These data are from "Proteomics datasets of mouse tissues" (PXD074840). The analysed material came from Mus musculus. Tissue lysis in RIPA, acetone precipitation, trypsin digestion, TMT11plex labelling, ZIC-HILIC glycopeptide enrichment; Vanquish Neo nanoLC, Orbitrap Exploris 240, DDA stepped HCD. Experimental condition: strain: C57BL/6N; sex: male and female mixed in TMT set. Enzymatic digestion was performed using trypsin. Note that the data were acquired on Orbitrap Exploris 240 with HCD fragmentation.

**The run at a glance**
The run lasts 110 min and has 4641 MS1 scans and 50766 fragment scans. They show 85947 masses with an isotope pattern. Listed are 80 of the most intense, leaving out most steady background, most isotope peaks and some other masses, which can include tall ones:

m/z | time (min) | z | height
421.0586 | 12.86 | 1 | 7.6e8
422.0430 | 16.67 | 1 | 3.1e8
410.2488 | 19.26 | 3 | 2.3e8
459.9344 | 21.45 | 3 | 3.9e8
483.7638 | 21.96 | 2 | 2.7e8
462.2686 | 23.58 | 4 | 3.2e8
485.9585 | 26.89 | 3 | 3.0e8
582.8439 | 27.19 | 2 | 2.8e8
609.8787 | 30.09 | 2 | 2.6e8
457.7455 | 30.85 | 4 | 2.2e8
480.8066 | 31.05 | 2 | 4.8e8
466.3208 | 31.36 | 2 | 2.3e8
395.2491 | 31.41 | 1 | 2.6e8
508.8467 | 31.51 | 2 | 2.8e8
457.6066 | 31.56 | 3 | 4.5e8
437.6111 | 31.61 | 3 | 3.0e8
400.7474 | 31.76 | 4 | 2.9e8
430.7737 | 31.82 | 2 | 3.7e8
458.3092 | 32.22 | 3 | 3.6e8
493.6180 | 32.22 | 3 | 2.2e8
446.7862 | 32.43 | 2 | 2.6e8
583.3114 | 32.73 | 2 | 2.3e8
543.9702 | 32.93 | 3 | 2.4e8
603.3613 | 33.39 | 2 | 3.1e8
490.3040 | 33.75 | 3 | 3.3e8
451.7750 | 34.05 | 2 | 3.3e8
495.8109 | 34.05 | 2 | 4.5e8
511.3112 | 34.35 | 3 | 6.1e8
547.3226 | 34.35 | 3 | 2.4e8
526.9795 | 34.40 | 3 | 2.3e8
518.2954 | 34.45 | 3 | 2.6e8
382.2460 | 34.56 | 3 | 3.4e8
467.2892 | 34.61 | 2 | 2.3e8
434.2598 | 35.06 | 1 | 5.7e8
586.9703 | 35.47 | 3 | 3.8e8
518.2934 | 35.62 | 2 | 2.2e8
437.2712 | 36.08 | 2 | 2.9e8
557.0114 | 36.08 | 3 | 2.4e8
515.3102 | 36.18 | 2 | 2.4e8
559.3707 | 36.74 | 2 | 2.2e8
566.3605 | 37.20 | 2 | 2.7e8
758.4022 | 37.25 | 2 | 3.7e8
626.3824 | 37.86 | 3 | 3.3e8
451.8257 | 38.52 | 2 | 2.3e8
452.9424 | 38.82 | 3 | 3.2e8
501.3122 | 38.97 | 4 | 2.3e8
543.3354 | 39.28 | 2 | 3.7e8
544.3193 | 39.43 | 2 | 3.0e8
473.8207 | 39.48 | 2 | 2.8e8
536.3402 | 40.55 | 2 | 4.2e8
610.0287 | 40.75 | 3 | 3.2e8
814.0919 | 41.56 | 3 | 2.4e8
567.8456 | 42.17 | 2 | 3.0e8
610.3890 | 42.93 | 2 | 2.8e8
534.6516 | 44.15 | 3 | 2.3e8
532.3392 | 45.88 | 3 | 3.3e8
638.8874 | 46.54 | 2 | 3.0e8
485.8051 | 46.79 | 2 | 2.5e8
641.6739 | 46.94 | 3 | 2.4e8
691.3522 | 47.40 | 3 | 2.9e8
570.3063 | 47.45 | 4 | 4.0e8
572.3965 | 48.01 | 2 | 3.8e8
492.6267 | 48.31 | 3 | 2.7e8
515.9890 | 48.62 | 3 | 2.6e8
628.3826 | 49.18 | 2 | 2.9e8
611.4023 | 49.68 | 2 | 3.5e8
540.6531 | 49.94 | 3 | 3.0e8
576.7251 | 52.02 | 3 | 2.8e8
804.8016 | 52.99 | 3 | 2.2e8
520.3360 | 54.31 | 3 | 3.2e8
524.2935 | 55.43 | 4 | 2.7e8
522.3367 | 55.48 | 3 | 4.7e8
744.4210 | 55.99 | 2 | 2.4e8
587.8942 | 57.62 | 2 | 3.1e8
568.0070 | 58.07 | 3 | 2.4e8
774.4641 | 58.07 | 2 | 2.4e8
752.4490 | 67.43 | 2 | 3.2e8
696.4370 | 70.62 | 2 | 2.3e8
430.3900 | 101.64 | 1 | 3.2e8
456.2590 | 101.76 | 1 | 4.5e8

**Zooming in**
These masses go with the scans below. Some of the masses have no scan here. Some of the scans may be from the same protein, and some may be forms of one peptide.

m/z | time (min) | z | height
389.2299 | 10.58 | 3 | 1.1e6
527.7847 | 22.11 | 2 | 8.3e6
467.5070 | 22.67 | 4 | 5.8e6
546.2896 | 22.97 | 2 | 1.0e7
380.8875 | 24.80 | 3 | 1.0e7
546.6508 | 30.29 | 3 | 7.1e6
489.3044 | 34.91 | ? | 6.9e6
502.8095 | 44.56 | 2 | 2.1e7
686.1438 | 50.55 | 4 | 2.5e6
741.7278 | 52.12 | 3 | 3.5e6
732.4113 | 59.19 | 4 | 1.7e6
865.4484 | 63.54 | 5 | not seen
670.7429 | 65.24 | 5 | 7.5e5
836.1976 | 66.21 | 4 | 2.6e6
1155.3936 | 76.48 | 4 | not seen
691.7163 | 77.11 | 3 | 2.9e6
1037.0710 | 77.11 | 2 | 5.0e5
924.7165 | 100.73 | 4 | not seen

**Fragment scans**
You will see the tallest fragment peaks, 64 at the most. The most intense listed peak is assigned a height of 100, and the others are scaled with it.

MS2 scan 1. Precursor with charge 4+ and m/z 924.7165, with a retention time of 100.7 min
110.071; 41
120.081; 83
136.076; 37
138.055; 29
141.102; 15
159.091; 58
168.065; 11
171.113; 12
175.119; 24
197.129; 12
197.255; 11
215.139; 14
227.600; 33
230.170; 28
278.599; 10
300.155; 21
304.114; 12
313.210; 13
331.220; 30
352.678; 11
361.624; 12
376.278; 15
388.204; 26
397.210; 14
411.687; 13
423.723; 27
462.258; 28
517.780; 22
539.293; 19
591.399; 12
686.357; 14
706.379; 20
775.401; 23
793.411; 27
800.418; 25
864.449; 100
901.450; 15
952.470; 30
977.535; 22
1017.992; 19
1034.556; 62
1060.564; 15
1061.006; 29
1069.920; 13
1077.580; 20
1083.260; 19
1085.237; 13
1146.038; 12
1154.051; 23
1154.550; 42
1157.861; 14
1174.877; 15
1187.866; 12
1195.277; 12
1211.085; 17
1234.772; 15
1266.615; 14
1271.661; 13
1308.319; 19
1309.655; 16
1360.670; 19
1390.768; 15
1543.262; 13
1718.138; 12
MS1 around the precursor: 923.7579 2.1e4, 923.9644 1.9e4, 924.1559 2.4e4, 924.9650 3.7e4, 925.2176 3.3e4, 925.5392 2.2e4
Best hit: [+229.1629]-MTPFSAIGLELWSMTSDIFFDNFIISGDRR - highly likely
Fragment annotation: 120.081 immonium F | 159.091 immonium W | 171.113 internal IG | 175.119 y1 | 230.170 cleaved tag | 300.155 internal GLE | 304.114 internal TSD | 313.210 y2-H2O | 331.220 y2 | 462.258 b2 | 539.293 y9++ | 686.357 y6-NH3 | 706.379 b4 | 775.401 b5-H2O | 793.411 b5 | 800.418 y13++ | 864.449 b6 | 901.450 y15++ | 977.535 b7 | 1034.556 b8 | 1061.006 y18++ | 1077.580 y9 | 1154.051 y19++ | 1154.550 y19++ M+1

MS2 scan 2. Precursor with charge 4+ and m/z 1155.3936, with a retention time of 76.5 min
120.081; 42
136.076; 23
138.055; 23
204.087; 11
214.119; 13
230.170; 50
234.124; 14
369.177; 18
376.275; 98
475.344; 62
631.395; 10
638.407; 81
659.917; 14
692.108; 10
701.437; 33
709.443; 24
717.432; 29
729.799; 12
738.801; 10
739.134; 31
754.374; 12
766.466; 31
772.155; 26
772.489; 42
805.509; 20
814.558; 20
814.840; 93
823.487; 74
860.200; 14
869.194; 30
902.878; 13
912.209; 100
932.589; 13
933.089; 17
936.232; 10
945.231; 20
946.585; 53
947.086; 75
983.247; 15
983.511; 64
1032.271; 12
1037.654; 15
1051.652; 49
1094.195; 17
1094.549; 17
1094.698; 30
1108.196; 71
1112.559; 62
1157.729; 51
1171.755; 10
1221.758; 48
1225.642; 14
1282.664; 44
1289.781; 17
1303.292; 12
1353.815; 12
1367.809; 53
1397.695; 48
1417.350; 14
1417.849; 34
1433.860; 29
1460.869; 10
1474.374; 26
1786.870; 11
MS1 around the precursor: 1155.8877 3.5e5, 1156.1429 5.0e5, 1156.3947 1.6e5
Best hit: [+229.1629]-LNK[+229.1629]PFLFDTK[+229.1629]PLIVQYEVNFQNGIEC[+57.0215]GGAYVK[+229.1629] - almost certain
Fragment annotation: 120.081 immonium F | 136.076 immonium Y | 214.119 internal VN | 230.170 cleaved tag | 376.275 y1 | 475.344 y2 | 631.395 b10+++ | 638.407 y3 | 659.917 b7++ | 701.437 b12+++ | 709.443 y4 | 717.432 b8++ | 739.134 b13+++ | 754.374 y12-NH3++ | 766.466 y5 | 772.155 b14+++ | 772.489 b14+++ M+1 | 814.558 b3 | 814.840 b15+++ | 823.487 y6 | 869.194 b16+++ | 912.209 b17+++ | 945.231 b18+++ | 946.585 b10++ | 947.086 b10++ M+1 | 983.247 b19+++ | 983.511 y7 | 1032.271 b20+++ | 1051.652 b12++ | 1094.549 y8-H2O | 1108.196 b13++ | 1112.559 y8 | 1157.729 b14++ | 1171.755 b6 | 1221.758 b15++ | 1225.642 y9 | 1282.664 y10 | 1303.292 b16++ | 1367.809 b17++ | 1417.350 b18++ | 1417.849 b18++ M+1 | 1433.860 b8 | 1474.374 b19++

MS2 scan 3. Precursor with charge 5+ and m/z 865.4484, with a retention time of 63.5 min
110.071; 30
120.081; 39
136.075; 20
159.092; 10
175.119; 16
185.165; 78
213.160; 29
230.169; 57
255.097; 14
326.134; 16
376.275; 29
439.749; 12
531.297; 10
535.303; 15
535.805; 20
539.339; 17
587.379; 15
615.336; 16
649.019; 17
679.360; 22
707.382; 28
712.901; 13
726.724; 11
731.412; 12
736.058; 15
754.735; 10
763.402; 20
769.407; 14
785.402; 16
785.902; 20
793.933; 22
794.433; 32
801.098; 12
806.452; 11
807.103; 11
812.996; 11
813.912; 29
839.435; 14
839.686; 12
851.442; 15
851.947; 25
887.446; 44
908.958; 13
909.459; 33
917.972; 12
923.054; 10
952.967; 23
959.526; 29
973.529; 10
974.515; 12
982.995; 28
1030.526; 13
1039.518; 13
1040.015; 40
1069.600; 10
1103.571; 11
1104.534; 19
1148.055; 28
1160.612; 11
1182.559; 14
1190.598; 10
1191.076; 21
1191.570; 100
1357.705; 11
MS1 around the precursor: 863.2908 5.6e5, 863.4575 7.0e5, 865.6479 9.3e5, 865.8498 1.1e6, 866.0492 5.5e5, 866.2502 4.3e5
Best hit: [+229.1629]-TAELSLDQFHDK[+229.1629]TPYTIMFGPDK[+229.1629]C[+57.0215]GEDYK[+229.1629] - almost certain
Fragment annotation: 110.071 immonium H | 120.081 immonium F | 136.075 immonium Y | 230.169 cleaved tag | 376.275 y1 | 531.297 b3 | 539.339 y2 | 615.336 b12+++ | 649.019 b13+++ | 679.360 y7++ | 731.412 b5 | 769.407 b16+++ | 785.402 y9++ | 785.902 y9++ M+1 | 807.103 b17+++ | 813.912 y10++ | 887.446 y11++ | 952.967 y12++ | 959.526 b7 | 1030.526 y20+++

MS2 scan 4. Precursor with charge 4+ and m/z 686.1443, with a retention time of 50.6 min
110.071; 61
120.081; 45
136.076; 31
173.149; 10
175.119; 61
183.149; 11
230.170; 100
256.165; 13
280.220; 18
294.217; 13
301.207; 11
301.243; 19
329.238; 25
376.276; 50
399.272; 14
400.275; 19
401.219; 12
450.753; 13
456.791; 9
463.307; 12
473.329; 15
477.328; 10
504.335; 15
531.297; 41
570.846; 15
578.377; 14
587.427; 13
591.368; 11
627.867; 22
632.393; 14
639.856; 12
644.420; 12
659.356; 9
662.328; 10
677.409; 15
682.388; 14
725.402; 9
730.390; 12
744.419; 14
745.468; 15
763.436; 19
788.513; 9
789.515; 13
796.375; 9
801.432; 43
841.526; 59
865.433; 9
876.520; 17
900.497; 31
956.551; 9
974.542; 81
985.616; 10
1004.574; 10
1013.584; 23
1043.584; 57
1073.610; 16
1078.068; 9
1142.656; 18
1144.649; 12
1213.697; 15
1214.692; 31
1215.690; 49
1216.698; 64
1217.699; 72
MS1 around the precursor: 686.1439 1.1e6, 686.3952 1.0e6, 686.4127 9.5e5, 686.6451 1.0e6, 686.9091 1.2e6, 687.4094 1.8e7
Best hit: [+229.1629]-K[+229.1629]PPMIDNPNYQGIWK[+229.1629]PR - more likely than not
Fragment annotation: 136.076 immonium Y | 175.119 y1 | 230.170 cleaved tag | 294.217 b1++ | 456.791 b4++ | 570.846 b6++ | 587.427 b1 | 627.867 b7++ | 744.419 y10++ | 985.616 y6 | 1078.068 y16++

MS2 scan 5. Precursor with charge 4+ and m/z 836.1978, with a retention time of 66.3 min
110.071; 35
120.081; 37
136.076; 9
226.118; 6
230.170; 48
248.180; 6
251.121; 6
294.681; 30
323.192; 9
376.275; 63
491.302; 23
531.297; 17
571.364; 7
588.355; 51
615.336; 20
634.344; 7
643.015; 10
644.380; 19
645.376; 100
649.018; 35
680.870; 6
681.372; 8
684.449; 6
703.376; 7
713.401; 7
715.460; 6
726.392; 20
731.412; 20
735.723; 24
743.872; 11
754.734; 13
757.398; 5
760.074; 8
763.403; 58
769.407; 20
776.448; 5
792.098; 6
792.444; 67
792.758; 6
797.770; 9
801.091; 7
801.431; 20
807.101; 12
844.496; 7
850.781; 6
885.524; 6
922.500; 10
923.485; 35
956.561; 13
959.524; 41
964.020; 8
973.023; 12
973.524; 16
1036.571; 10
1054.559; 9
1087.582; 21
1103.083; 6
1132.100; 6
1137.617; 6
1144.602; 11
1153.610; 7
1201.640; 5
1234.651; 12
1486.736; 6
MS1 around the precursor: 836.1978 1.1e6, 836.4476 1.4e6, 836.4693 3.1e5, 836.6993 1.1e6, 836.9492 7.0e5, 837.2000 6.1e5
Against scan 3, this peptide measures about 981.44 Da lighter. Shared peaks include scan 3's b3, b5, b7, b12+++, b13+++, b16+++, b17+++ and y1. Moved by the same mass, divided by the ion's charge: scan 3's y9++ to 294.681 (y3++ here), y10++ to 323.192 (y4++ here), y20+++ to 703.376 (y14+++ here).
Best hit: [+229.1629]-TAELSLDQFHDK[+229.1629]TPYTIMFGPDK[+229.1629] - almost certain
Fragment annotation: 110.071 immonium H | 120.081 immonium F | 136.076 immonium Y | 230.170 cleaved tag | 294.681 y3++ | 323.192 y4++ | 376.275 y1 | 491.302 y2 | 531.297 b3 | 588.355 y3 | 615.336 b12+++ | 644.380 b4 | 645.376 y4 | 649.018 b13+++ | 681.372 b14+++ | 703.376 y14+++ | 713.401 b5-H2O | 731.412 b5 | 735.723 b15+++ | 743.872 b11++ | 769.407 b16+++ | 792.444 y5 | 807.101 b17+++ | 844.496 b6 | 850.781 b18+++ | 922.500 b12++ | 923.485 y6 | 959.524 b7 | 964.020 b13-H2O++ | 973.023 b13++ | 973.524 b13++ M+1 | 1036.571 y7 | 1054.559 y14++ | 1087.582 b8 | 1103.083 b15++ | 1137.617 y8 | 1144.602 b16-H2O++ | 1153.610 b16++ | 1201.640 b17-NH3++ | 1234.651 b9 | 1486.736 b11

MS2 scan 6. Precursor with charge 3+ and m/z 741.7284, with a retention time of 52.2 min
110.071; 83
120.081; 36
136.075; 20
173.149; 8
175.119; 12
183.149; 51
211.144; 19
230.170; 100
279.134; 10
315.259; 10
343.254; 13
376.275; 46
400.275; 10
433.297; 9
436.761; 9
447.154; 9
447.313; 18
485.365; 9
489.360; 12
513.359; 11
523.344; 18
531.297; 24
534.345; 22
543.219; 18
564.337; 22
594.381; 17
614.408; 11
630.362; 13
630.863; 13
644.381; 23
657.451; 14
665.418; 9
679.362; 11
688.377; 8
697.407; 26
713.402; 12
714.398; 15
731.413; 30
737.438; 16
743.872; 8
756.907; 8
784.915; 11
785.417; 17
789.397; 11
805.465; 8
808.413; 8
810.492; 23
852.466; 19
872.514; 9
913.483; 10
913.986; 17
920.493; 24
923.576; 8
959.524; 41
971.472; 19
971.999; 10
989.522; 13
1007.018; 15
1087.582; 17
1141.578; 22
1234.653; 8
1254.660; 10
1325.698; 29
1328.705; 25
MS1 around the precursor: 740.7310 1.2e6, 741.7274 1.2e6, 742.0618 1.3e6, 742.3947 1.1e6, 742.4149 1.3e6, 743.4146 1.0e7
Against scan 5, this peptide measures about 1118.60 Da lighter. Recurring here: that scan's b3, b4, b5, b7, b8, b9 and b11++.
Best hit: [+229.1629]-TAELSLDQFHDK[+229.1629]TPY - almost certain
Fragment annotation: 110.071 immonium H | 120.081 immonium F | 136.075 immonium Y | 230.170 cleaved tag | 279.134 y2 | 531.297 b3 | 644.381 b4 | 713.402 b5-H2O | 731.413 b5 | 737.438 y4 | 743.872 b11++ | 852.466 y5 | 913.986 b12-NH3++ | 959.524 b7 | 989.522 y6 | 1087.582 b8 | 1234.653 b9

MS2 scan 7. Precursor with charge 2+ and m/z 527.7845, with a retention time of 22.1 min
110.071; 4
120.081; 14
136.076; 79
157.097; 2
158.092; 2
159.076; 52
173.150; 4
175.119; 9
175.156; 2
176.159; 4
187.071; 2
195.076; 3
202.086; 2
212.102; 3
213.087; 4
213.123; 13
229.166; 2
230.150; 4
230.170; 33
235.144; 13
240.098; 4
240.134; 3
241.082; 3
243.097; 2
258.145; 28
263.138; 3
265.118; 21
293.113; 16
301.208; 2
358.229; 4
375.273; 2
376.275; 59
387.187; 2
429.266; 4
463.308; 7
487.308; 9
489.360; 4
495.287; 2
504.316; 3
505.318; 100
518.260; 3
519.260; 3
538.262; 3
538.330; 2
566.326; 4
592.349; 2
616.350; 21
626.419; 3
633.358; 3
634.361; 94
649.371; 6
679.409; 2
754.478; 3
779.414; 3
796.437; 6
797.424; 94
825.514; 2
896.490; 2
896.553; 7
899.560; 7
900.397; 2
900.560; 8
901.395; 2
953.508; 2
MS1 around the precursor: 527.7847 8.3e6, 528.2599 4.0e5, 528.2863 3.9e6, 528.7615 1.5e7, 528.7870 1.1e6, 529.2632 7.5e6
Best hit: TGVYEEK[+229.1629] - almost certain
Fragment annotation: 136.076 immonium Y | 157.097 internal GV | 159.076 b2 | 230.150 a3 | 230.170 cleaved tag | 235.144 internal VY-CO | 240.134 b3-H2O | 258.145 b3 | 263.138 internal VY | 265.118 internal YE-CO | 293.113 internal YE | 376.275 y1 | 487.308 y2-H2O | 505.318 y2 | 616.350 y3-H2O | 634.361 y3 | 779.414 y4-H2O | 797.424 y4 | 896.490 y5 | 953.508 y6

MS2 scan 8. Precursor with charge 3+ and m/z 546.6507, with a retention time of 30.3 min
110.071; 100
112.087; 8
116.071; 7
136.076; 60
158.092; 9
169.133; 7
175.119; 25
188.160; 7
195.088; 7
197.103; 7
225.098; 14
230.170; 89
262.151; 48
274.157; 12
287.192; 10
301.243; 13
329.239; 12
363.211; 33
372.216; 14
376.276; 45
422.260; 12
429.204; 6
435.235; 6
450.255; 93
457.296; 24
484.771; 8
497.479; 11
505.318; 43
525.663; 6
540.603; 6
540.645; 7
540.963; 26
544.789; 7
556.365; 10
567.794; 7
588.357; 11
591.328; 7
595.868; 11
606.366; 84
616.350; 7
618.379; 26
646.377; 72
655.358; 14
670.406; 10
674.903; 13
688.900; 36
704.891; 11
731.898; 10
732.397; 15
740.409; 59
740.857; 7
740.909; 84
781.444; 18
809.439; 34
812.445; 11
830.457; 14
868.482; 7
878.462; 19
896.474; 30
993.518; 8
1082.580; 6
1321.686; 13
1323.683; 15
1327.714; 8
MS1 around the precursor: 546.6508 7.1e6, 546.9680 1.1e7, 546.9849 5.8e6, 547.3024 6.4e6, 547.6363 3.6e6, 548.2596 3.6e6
Best hit: [+229.1629]-VQVNYK[+229.1629]GESR - almost certain
Fragment annotation: 112.087 immonium R-NH3 | 136.076 immonium Y | 158.092 y1-NH3 | 175.119 y1 | 230.170 cleaved tag | 262.151 y2 | 301.243 a1 | 329.239 b1 | 457.296 b2 | 484.771 y6++ | 540.645 precursor-H2O+++ | 556.365 b3 | 591.328 y8++ | 595.868 b6++ | 655.358 y9++ | 670.406 b4 | 688.900 b8++ | 1082.580 y7

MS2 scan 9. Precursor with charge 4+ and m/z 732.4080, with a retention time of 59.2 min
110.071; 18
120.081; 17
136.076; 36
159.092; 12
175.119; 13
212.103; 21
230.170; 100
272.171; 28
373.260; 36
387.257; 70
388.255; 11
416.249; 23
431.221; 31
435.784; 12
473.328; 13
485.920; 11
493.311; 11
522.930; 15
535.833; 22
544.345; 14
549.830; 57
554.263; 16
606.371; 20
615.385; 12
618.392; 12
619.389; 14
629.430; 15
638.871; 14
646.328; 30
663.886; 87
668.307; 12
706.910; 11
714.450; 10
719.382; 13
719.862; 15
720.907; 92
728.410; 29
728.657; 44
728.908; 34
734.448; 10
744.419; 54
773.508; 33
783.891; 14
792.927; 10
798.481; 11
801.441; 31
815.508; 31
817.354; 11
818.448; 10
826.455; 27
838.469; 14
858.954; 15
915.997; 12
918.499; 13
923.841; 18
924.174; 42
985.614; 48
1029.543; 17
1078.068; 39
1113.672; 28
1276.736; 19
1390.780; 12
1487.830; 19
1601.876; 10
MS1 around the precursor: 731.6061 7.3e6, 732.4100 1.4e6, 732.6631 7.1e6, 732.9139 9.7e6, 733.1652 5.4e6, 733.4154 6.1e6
Best hit: none found

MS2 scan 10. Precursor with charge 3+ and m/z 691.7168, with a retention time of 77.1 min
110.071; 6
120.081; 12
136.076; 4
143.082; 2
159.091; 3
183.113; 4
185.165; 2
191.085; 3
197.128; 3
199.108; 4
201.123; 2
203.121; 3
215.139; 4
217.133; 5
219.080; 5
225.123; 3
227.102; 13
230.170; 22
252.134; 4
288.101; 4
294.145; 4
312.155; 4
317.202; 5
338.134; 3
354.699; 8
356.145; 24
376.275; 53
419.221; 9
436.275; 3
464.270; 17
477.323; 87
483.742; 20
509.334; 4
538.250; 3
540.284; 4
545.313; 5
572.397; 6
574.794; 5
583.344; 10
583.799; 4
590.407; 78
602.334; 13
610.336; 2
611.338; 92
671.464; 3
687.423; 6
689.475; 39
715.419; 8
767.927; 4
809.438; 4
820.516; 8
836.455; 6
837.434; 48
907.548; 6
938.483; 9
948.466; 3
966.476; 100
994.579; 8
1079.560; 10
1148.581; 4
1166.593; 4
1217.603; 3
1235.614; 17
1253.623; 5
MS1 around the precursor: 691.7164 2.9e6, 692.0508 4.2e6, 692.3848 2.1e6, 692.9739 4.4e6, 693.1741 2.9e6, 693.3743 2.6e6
Best hit: [+229.1629]-SFFPEEISSMVLTK[+229.1629] - almost certain
Fragment annotation: 120.081 immonium F | 183.113 internal IS-H2O | 191.085 internal SM-CO | 197.128 internal LT-H2O | 199.108 internal PE-CO | 201.123 internal IS | 215.139 internal LT | 219.080 internal SM | 227.102 internal PE | 230.170 cleaved tag | 317.202 b1 | 338.134 internal PEE-H2O | 356.145 internal PEE | 376.275 y1 | 436.275 a2 | 464.270 b2 | 477.323 y2 | 572.397 y3-H2O | 583.344 a3 | 590.407 y3 | 611.338 b3 | 671.464 y4-H2O | 689.475 y4 | 809.438 a5 | 820.516 y5 | 837.434 b5 | 907.548 y6 | 938.483 a6 | 948.466 b6-H2O | 966.476 b6 | 994.579 y7 | 1079.560 b7 | 1148.581 b8-H2O | 1166.593 b8 | 1235.614 b9-H2O | 1253.623 b9

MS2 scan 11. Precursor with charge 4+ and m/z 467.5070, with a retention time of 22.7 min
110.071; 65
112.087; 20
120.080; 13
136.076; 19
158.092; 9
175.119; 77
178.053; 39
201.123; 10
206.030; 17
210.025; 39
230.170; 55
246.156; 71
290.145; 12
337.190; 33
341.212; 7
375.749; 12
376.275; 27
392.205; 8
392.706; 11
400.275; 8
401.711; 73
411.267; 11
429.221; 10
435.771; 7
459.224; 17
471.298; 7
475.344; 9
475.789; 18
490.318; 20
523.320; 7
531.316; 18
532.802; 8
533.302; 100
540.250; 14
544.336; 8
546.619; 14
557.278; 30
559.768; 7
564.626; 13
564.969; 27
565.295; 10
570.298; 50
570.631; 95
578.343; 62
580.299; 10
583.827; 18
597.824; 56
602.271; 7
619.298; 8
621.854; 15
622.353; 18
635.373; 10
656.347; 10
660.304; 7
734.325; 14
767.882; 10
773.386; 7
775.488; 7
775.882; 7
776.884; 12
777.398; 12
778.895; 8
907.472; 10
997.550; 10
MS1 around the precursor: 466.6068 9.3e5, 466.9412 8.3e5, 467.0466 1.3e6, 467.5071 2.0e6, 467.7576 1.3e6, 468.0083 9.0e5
Best hit: [+229.1629]-YK[+229.1629]AEDEVQRDR - almost certain
Fragment annotation: 112.087 immonium R-NH3 | 136.076 immonium Y | 158.092 y1-NH3 | 175.119 y1 | 230.170 cleaved tag | 290.145 y2 | 337.190 y5++ | 375.749 b2++ | 392.706 y6-H2O++ | 401.711 y6++ | 411.267 b3++ | 429.221 y3-NH3 | 459.224 y7++ | 475.789 b4++ | 533.302 b5++ | 557.278 y4-NH3 | 564.969 b10+++ | 597.824 b6++ | 656.347 y5-NH3

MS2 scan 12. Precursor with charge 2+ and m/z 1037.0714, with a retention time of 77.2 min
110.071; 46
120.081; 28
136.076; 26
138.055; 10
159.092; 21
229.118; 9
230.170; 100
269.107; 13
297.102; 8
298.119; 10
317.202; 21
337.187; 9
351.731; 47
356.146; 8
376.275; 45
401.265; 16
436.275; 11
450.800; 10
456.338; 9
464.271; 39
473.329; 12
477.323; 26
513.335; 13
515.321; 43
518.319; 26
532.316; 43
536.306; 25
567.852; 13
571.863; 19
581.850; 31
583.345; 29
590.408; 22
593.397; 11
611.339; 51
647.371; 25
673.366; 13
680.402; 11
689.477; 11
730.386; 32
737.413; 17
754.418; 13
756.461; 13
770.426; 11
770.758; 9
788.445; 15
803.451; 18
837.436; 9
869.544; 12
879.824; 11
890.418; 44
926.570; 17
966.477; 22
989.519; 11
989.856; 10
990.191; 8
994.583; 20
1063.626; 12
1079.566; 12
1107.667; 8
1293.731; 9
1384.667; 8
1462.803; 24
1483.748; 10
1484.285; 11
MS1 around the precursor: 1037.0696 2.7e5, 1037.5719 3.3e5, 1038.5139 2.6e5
The same neutral mass as scan 10, in a different charge state and at about the same time. Shared peaks include scan 10's b5, b6, b7, y1, y2, y3, y4 and y7.
Best hit: [+229.1629]-SFFPEEISSMVLTK[+229.1629] - almost certain
Fragment annotation: 120.081 immonium F | 230.170 cleaved tag | 317.202 b1 | 356.146 internal PEE | 376.275 y1 | 436.275 a2 | 464.271 b2 | 477.323 y2 | 583.345 a3 | 590.408 y3 | 611.339 b3 | 689.477 y4 | 837.436 b5 | 966.477 b6 | 994.583 y7 | 1079.566 b7 | 1107.667 y8 | 1384.667 b10 | 1462.803 y11 | 1483.748 b11

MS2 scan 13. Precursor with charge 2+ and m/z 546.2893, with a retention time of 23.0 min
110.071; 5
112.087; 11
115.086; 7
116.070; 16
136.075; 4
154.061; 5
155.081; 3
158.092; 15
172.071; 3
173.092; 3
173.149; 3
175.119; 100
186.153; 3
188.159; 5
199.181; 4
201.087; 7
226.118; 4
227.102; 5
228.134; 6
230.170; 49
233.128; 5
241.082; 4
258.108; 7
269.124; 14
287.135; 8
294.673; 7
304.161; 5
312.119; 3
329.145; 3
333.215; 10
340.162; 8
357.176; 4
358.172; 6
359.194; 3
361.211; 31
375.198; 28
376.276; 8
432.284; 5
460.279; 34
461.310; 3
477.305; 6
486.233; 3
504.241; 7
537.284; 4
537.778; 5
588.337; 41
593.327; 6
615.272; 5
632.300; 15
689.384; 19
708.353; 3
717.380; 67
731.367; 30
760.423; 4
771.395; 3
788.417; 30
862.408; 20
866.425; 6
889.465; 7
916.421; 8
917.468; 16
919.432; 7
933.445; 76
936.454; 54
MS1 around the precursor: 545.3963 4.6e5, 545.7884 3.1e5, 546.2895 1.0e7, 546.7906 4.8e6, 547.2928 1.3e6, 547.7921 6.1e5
Best hit: [+229.1629]-MVQEAER - almost certain
Fragment annotation: 112.087 immonium R-NH3 | 158.092 y1-NH3 | 173.092 internal EA-CO | 175.119 y1 | 201.087 internal EA | 228.134 internal VQ | 230.170 cleaved tag | 258.108 internal QE | 287.135 y2-NH3 | 304.161 y2 | 329.145 internal QEA | 333.215 a1 | 357.176 internal VQE | 358.172 y3-NH3 | 361.211 b1 | 375.198 y3 | 432.284 a2 | 460.279 b2 | 486.233 y4-H2O | 504.241 y4 | 537.284 precursor-H2O++ | 537.778 precursor-NH3++ | 588.337 b3 | 615.272 y5-NH3 | 632.300 y5 | 689.384 a4 | 717.380 b4 | 731.367 y6 | 760.423 a5 | 771.395 b5-NH3 | 788.417 b5 | 889.465 a6 | 917.468 b6

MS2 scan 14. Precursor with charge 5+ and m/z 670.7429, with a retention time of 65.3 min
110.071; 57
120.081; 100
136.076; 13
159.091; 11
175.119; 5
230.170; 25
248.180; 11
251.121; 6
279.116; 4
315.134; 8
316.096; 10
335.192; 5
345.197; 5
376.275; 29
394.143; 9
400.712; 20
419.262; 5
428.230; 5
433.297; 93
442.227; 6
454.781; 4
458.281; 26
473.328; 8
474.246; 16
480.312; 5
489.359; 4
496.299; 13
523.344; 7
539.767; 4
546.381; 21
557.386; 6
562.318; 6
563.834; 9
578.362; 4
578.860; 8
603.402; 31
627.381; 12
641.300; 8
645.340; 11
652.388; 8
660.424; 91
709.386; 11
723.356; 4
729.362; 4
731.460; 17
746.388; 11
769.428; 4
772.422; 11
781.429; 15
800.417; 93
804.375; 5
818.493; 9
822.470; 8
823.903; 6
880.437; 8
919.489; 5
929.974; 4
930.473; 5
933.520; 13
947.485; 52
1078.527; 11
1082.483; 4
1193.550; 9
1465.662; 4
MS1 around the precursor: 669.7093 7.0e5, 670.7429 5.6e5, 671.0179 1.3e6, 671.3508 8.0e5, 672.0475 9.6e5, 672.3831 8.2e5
Best hit: [+229.1629]-ATAGDTHLGGEDFDNRLVSHFVEEFK[+229.1629] - highly likely
Fragment annotation: 110.071 immonium H | 120.081 immonium F | 230.170 cleaved tag | 376.275 y1 | 442.227 b7++ | 523.344 y2 | 645.340 b5 | 652.388 y3 | 729.362 b19+++ | 746.388 b6 | 781.429 y4
Probable co-eluting peptide: [+229.1629]-DIPNMFMDSAGGLGK[+229.1629], charge 3, m/z 671.02; its peaks: 433.297 y2 | 458.281 b2 | 546.381 y3 | 603.402 y4 | 660.424 y5 | 731.460 y6 | 800.417 b5 | 818.493 y7 | 933.520 y8 | 947.485 b6 | 1078.527 b7 | 1193.550 b8 | 1465.662 b12

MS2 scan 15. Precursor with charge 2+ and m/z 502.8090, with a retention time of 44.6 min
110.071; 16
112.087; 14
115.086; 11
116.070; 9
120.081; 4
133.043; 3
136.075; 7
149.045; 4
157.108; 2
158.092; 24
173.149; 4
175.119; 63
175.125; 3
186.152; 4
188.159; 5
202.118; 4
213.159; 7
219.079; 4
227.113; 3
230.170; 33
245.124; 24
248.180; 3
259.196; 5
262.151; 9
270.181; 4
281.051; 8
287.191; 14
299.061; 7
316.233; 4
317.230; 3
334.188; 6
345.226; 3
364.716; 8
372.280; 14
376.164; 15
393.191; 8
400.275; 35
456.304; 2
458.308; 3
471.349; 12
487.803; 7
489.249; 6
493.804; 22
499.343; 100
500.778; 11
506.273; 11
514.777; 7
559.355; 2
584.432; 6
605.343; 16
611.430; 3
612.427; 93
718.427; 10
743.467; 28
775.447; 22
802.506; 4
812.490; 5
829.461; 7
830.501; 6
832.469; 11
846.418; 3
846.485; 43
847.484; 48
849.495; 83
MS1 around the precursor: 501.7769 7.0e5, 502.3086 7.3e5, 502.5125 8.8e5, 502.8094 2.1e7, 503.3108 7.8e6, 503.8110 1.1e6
Best hit: [+229.1629]-GLVLMSR - almost certain
Fragment annotation: 112.087 immonium R-NH3 | 157.108 y1-H2O | 158.092 y1-NH3 | 175.119 y1 | 213.159 internal LV | 219.079 internal MS | 230.170 cleaved tag | 245.124 y2-NH3 | 259.196 a1 | 262.151 y2 | 287.191 b1 | 372.280 a2 | 376.164 y3-NH3 | 393.191 y3 | 400.275 b2 | 471.349 a3 | 489.249 y4-NH3 | 493.804 precursor-H2O++ | 499.343 b3 | 506.273 y4 | 584.432 a4 | 605.343 y5 | 612.427 b4 | 718.427 y6 | 743.467 b5 | 802.506 a6 | 812.490 b6-H2O | 830.501 b6

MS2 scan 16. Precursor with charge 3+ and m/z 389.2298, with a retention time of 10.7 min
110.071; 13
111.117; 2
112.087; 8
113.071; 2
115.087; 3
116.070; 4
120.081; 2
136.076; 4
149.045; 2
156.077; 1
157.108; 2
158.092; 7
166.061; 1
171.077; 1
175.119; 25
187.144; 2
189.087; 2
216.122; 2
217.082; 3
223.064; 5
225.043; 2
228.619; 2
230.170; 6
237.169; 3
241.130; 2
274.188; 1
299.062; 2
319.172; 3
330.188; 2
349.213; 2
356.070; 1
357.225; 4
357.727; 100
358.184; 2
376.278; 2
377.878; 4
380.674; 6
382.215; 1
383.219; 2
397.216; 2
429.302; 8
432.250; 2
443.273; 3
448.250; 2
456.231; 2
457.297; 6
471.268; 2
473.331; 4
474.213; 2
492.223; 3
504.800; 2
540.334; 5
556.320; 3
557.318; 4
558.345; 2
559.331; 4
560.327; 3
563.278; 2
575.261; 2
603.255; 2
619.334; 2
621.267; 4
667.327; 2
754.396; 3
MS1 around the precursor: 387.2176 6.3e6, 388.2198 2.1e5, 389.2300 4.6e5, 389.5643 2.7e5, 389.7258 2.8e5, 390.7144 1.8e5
Best hit: [+229.1629]-LRPNHSGR - more likely than not
Fragment annotation: 110.071 immonium H | 112.087 immonium R-NH3 | 157.108 y1-H2O | 158.092 y1-NH3 | 175.119 y1 | 228.619 y4++ | 230.170 cleaved tag | 319.172 y3 | 456.231 y4 | 667.327 y6

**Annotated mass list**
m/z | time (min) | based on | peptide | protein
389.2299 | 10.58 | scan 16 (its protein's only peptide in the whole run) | [+229.1629]-LRPNHSGR (uncertain) | UPF0598 protein C8orf82 homolog (Q8VE95), if the peptide is right (rests on one peptide)
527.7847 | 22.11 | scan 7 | TGVYEEK[+229.1629] | Canx
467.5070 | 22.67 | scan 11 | [+229.1629]-YK[+229.1629]AEDEVQRDR | Hspa1a (or a close relative)
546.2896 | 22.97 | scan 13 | [+229.1629]-MVQEAER | Hspa1a (or a close relative)
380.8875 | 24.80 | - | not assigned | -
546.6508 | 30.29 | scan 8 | [+229.1629]-VQVNYK[+229.1629]GESR | Hspa1a (or a close relative)
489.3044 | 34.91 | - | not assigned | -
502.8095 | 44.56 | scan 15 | [+229.1629]-GLVLMSR | Canx
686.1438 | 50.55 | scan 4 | [+229.1629]-K[+229.1629]PPMIDNPNYQGIWK[+229.1629]PR (uncertain) | Canx, if the peptide is right
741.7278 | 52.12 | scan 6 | [+229.1629]-TAELSLDQFHDK[+229.1629]TPY | Canx
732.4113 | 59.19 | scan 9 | not assigned | -
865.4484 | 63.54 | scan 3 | [+229.1629]-TAELSLDQFHDK[+229.1629]TPYTIMFGPDK[+229.1629]C[+57.0215]GEDYK[+229.1629] | Canx
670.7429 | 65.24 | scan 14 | [+229.1629]-ATAGDTHLGGEDFDNRLVSHFVEEFK[+229.1629] | Hspa1a (or a close relative)
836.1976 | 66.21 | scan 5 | [+229.1629]-TAELSLDQFHDK[+229.1629]TPYTIMFGPDK[+229.1629] | Canx
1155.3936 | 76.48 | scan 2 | [+229.1629]-LNK[+229.1629]PFLFDTK[+229.1629]PLIVQYEVNFQNGIEC[+57.0215]GGAYVK[+229.1629] | Canx
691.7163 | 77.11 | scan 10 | [+229.1629]-SFFPEEISSMVLTK[+229.1629] | Hspa1a (or a close relative)
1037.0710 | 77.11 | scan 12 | [+229.1629]-SFFPEEISSMVLTK[+229.1629] | Hspa1a (or a close relative)
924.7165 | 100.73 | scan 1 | [+229.1629]-MTPFSAIGLELWSMTSDIFFDNFIISGDRR | Canx

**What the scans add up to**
- Scans 1, 2, 3, 5, 6, 7 and 15: 7 peptides of Calnexin (Canx, P35564). These scans cover residues 120-126, 136-167, 172-200, 212-218 and 417-446 of its 591 residues. Scan 4 may belong here too.
- Scans 8, 10, 11, 12, 13 and 14: 5 peptides of Heat shock 70 kDa protein 1A (Hspa1a, Q61696). These scans cover residues 103-126, 221-246 and 518-535 of its 641 residues. Each could also come from a close relative.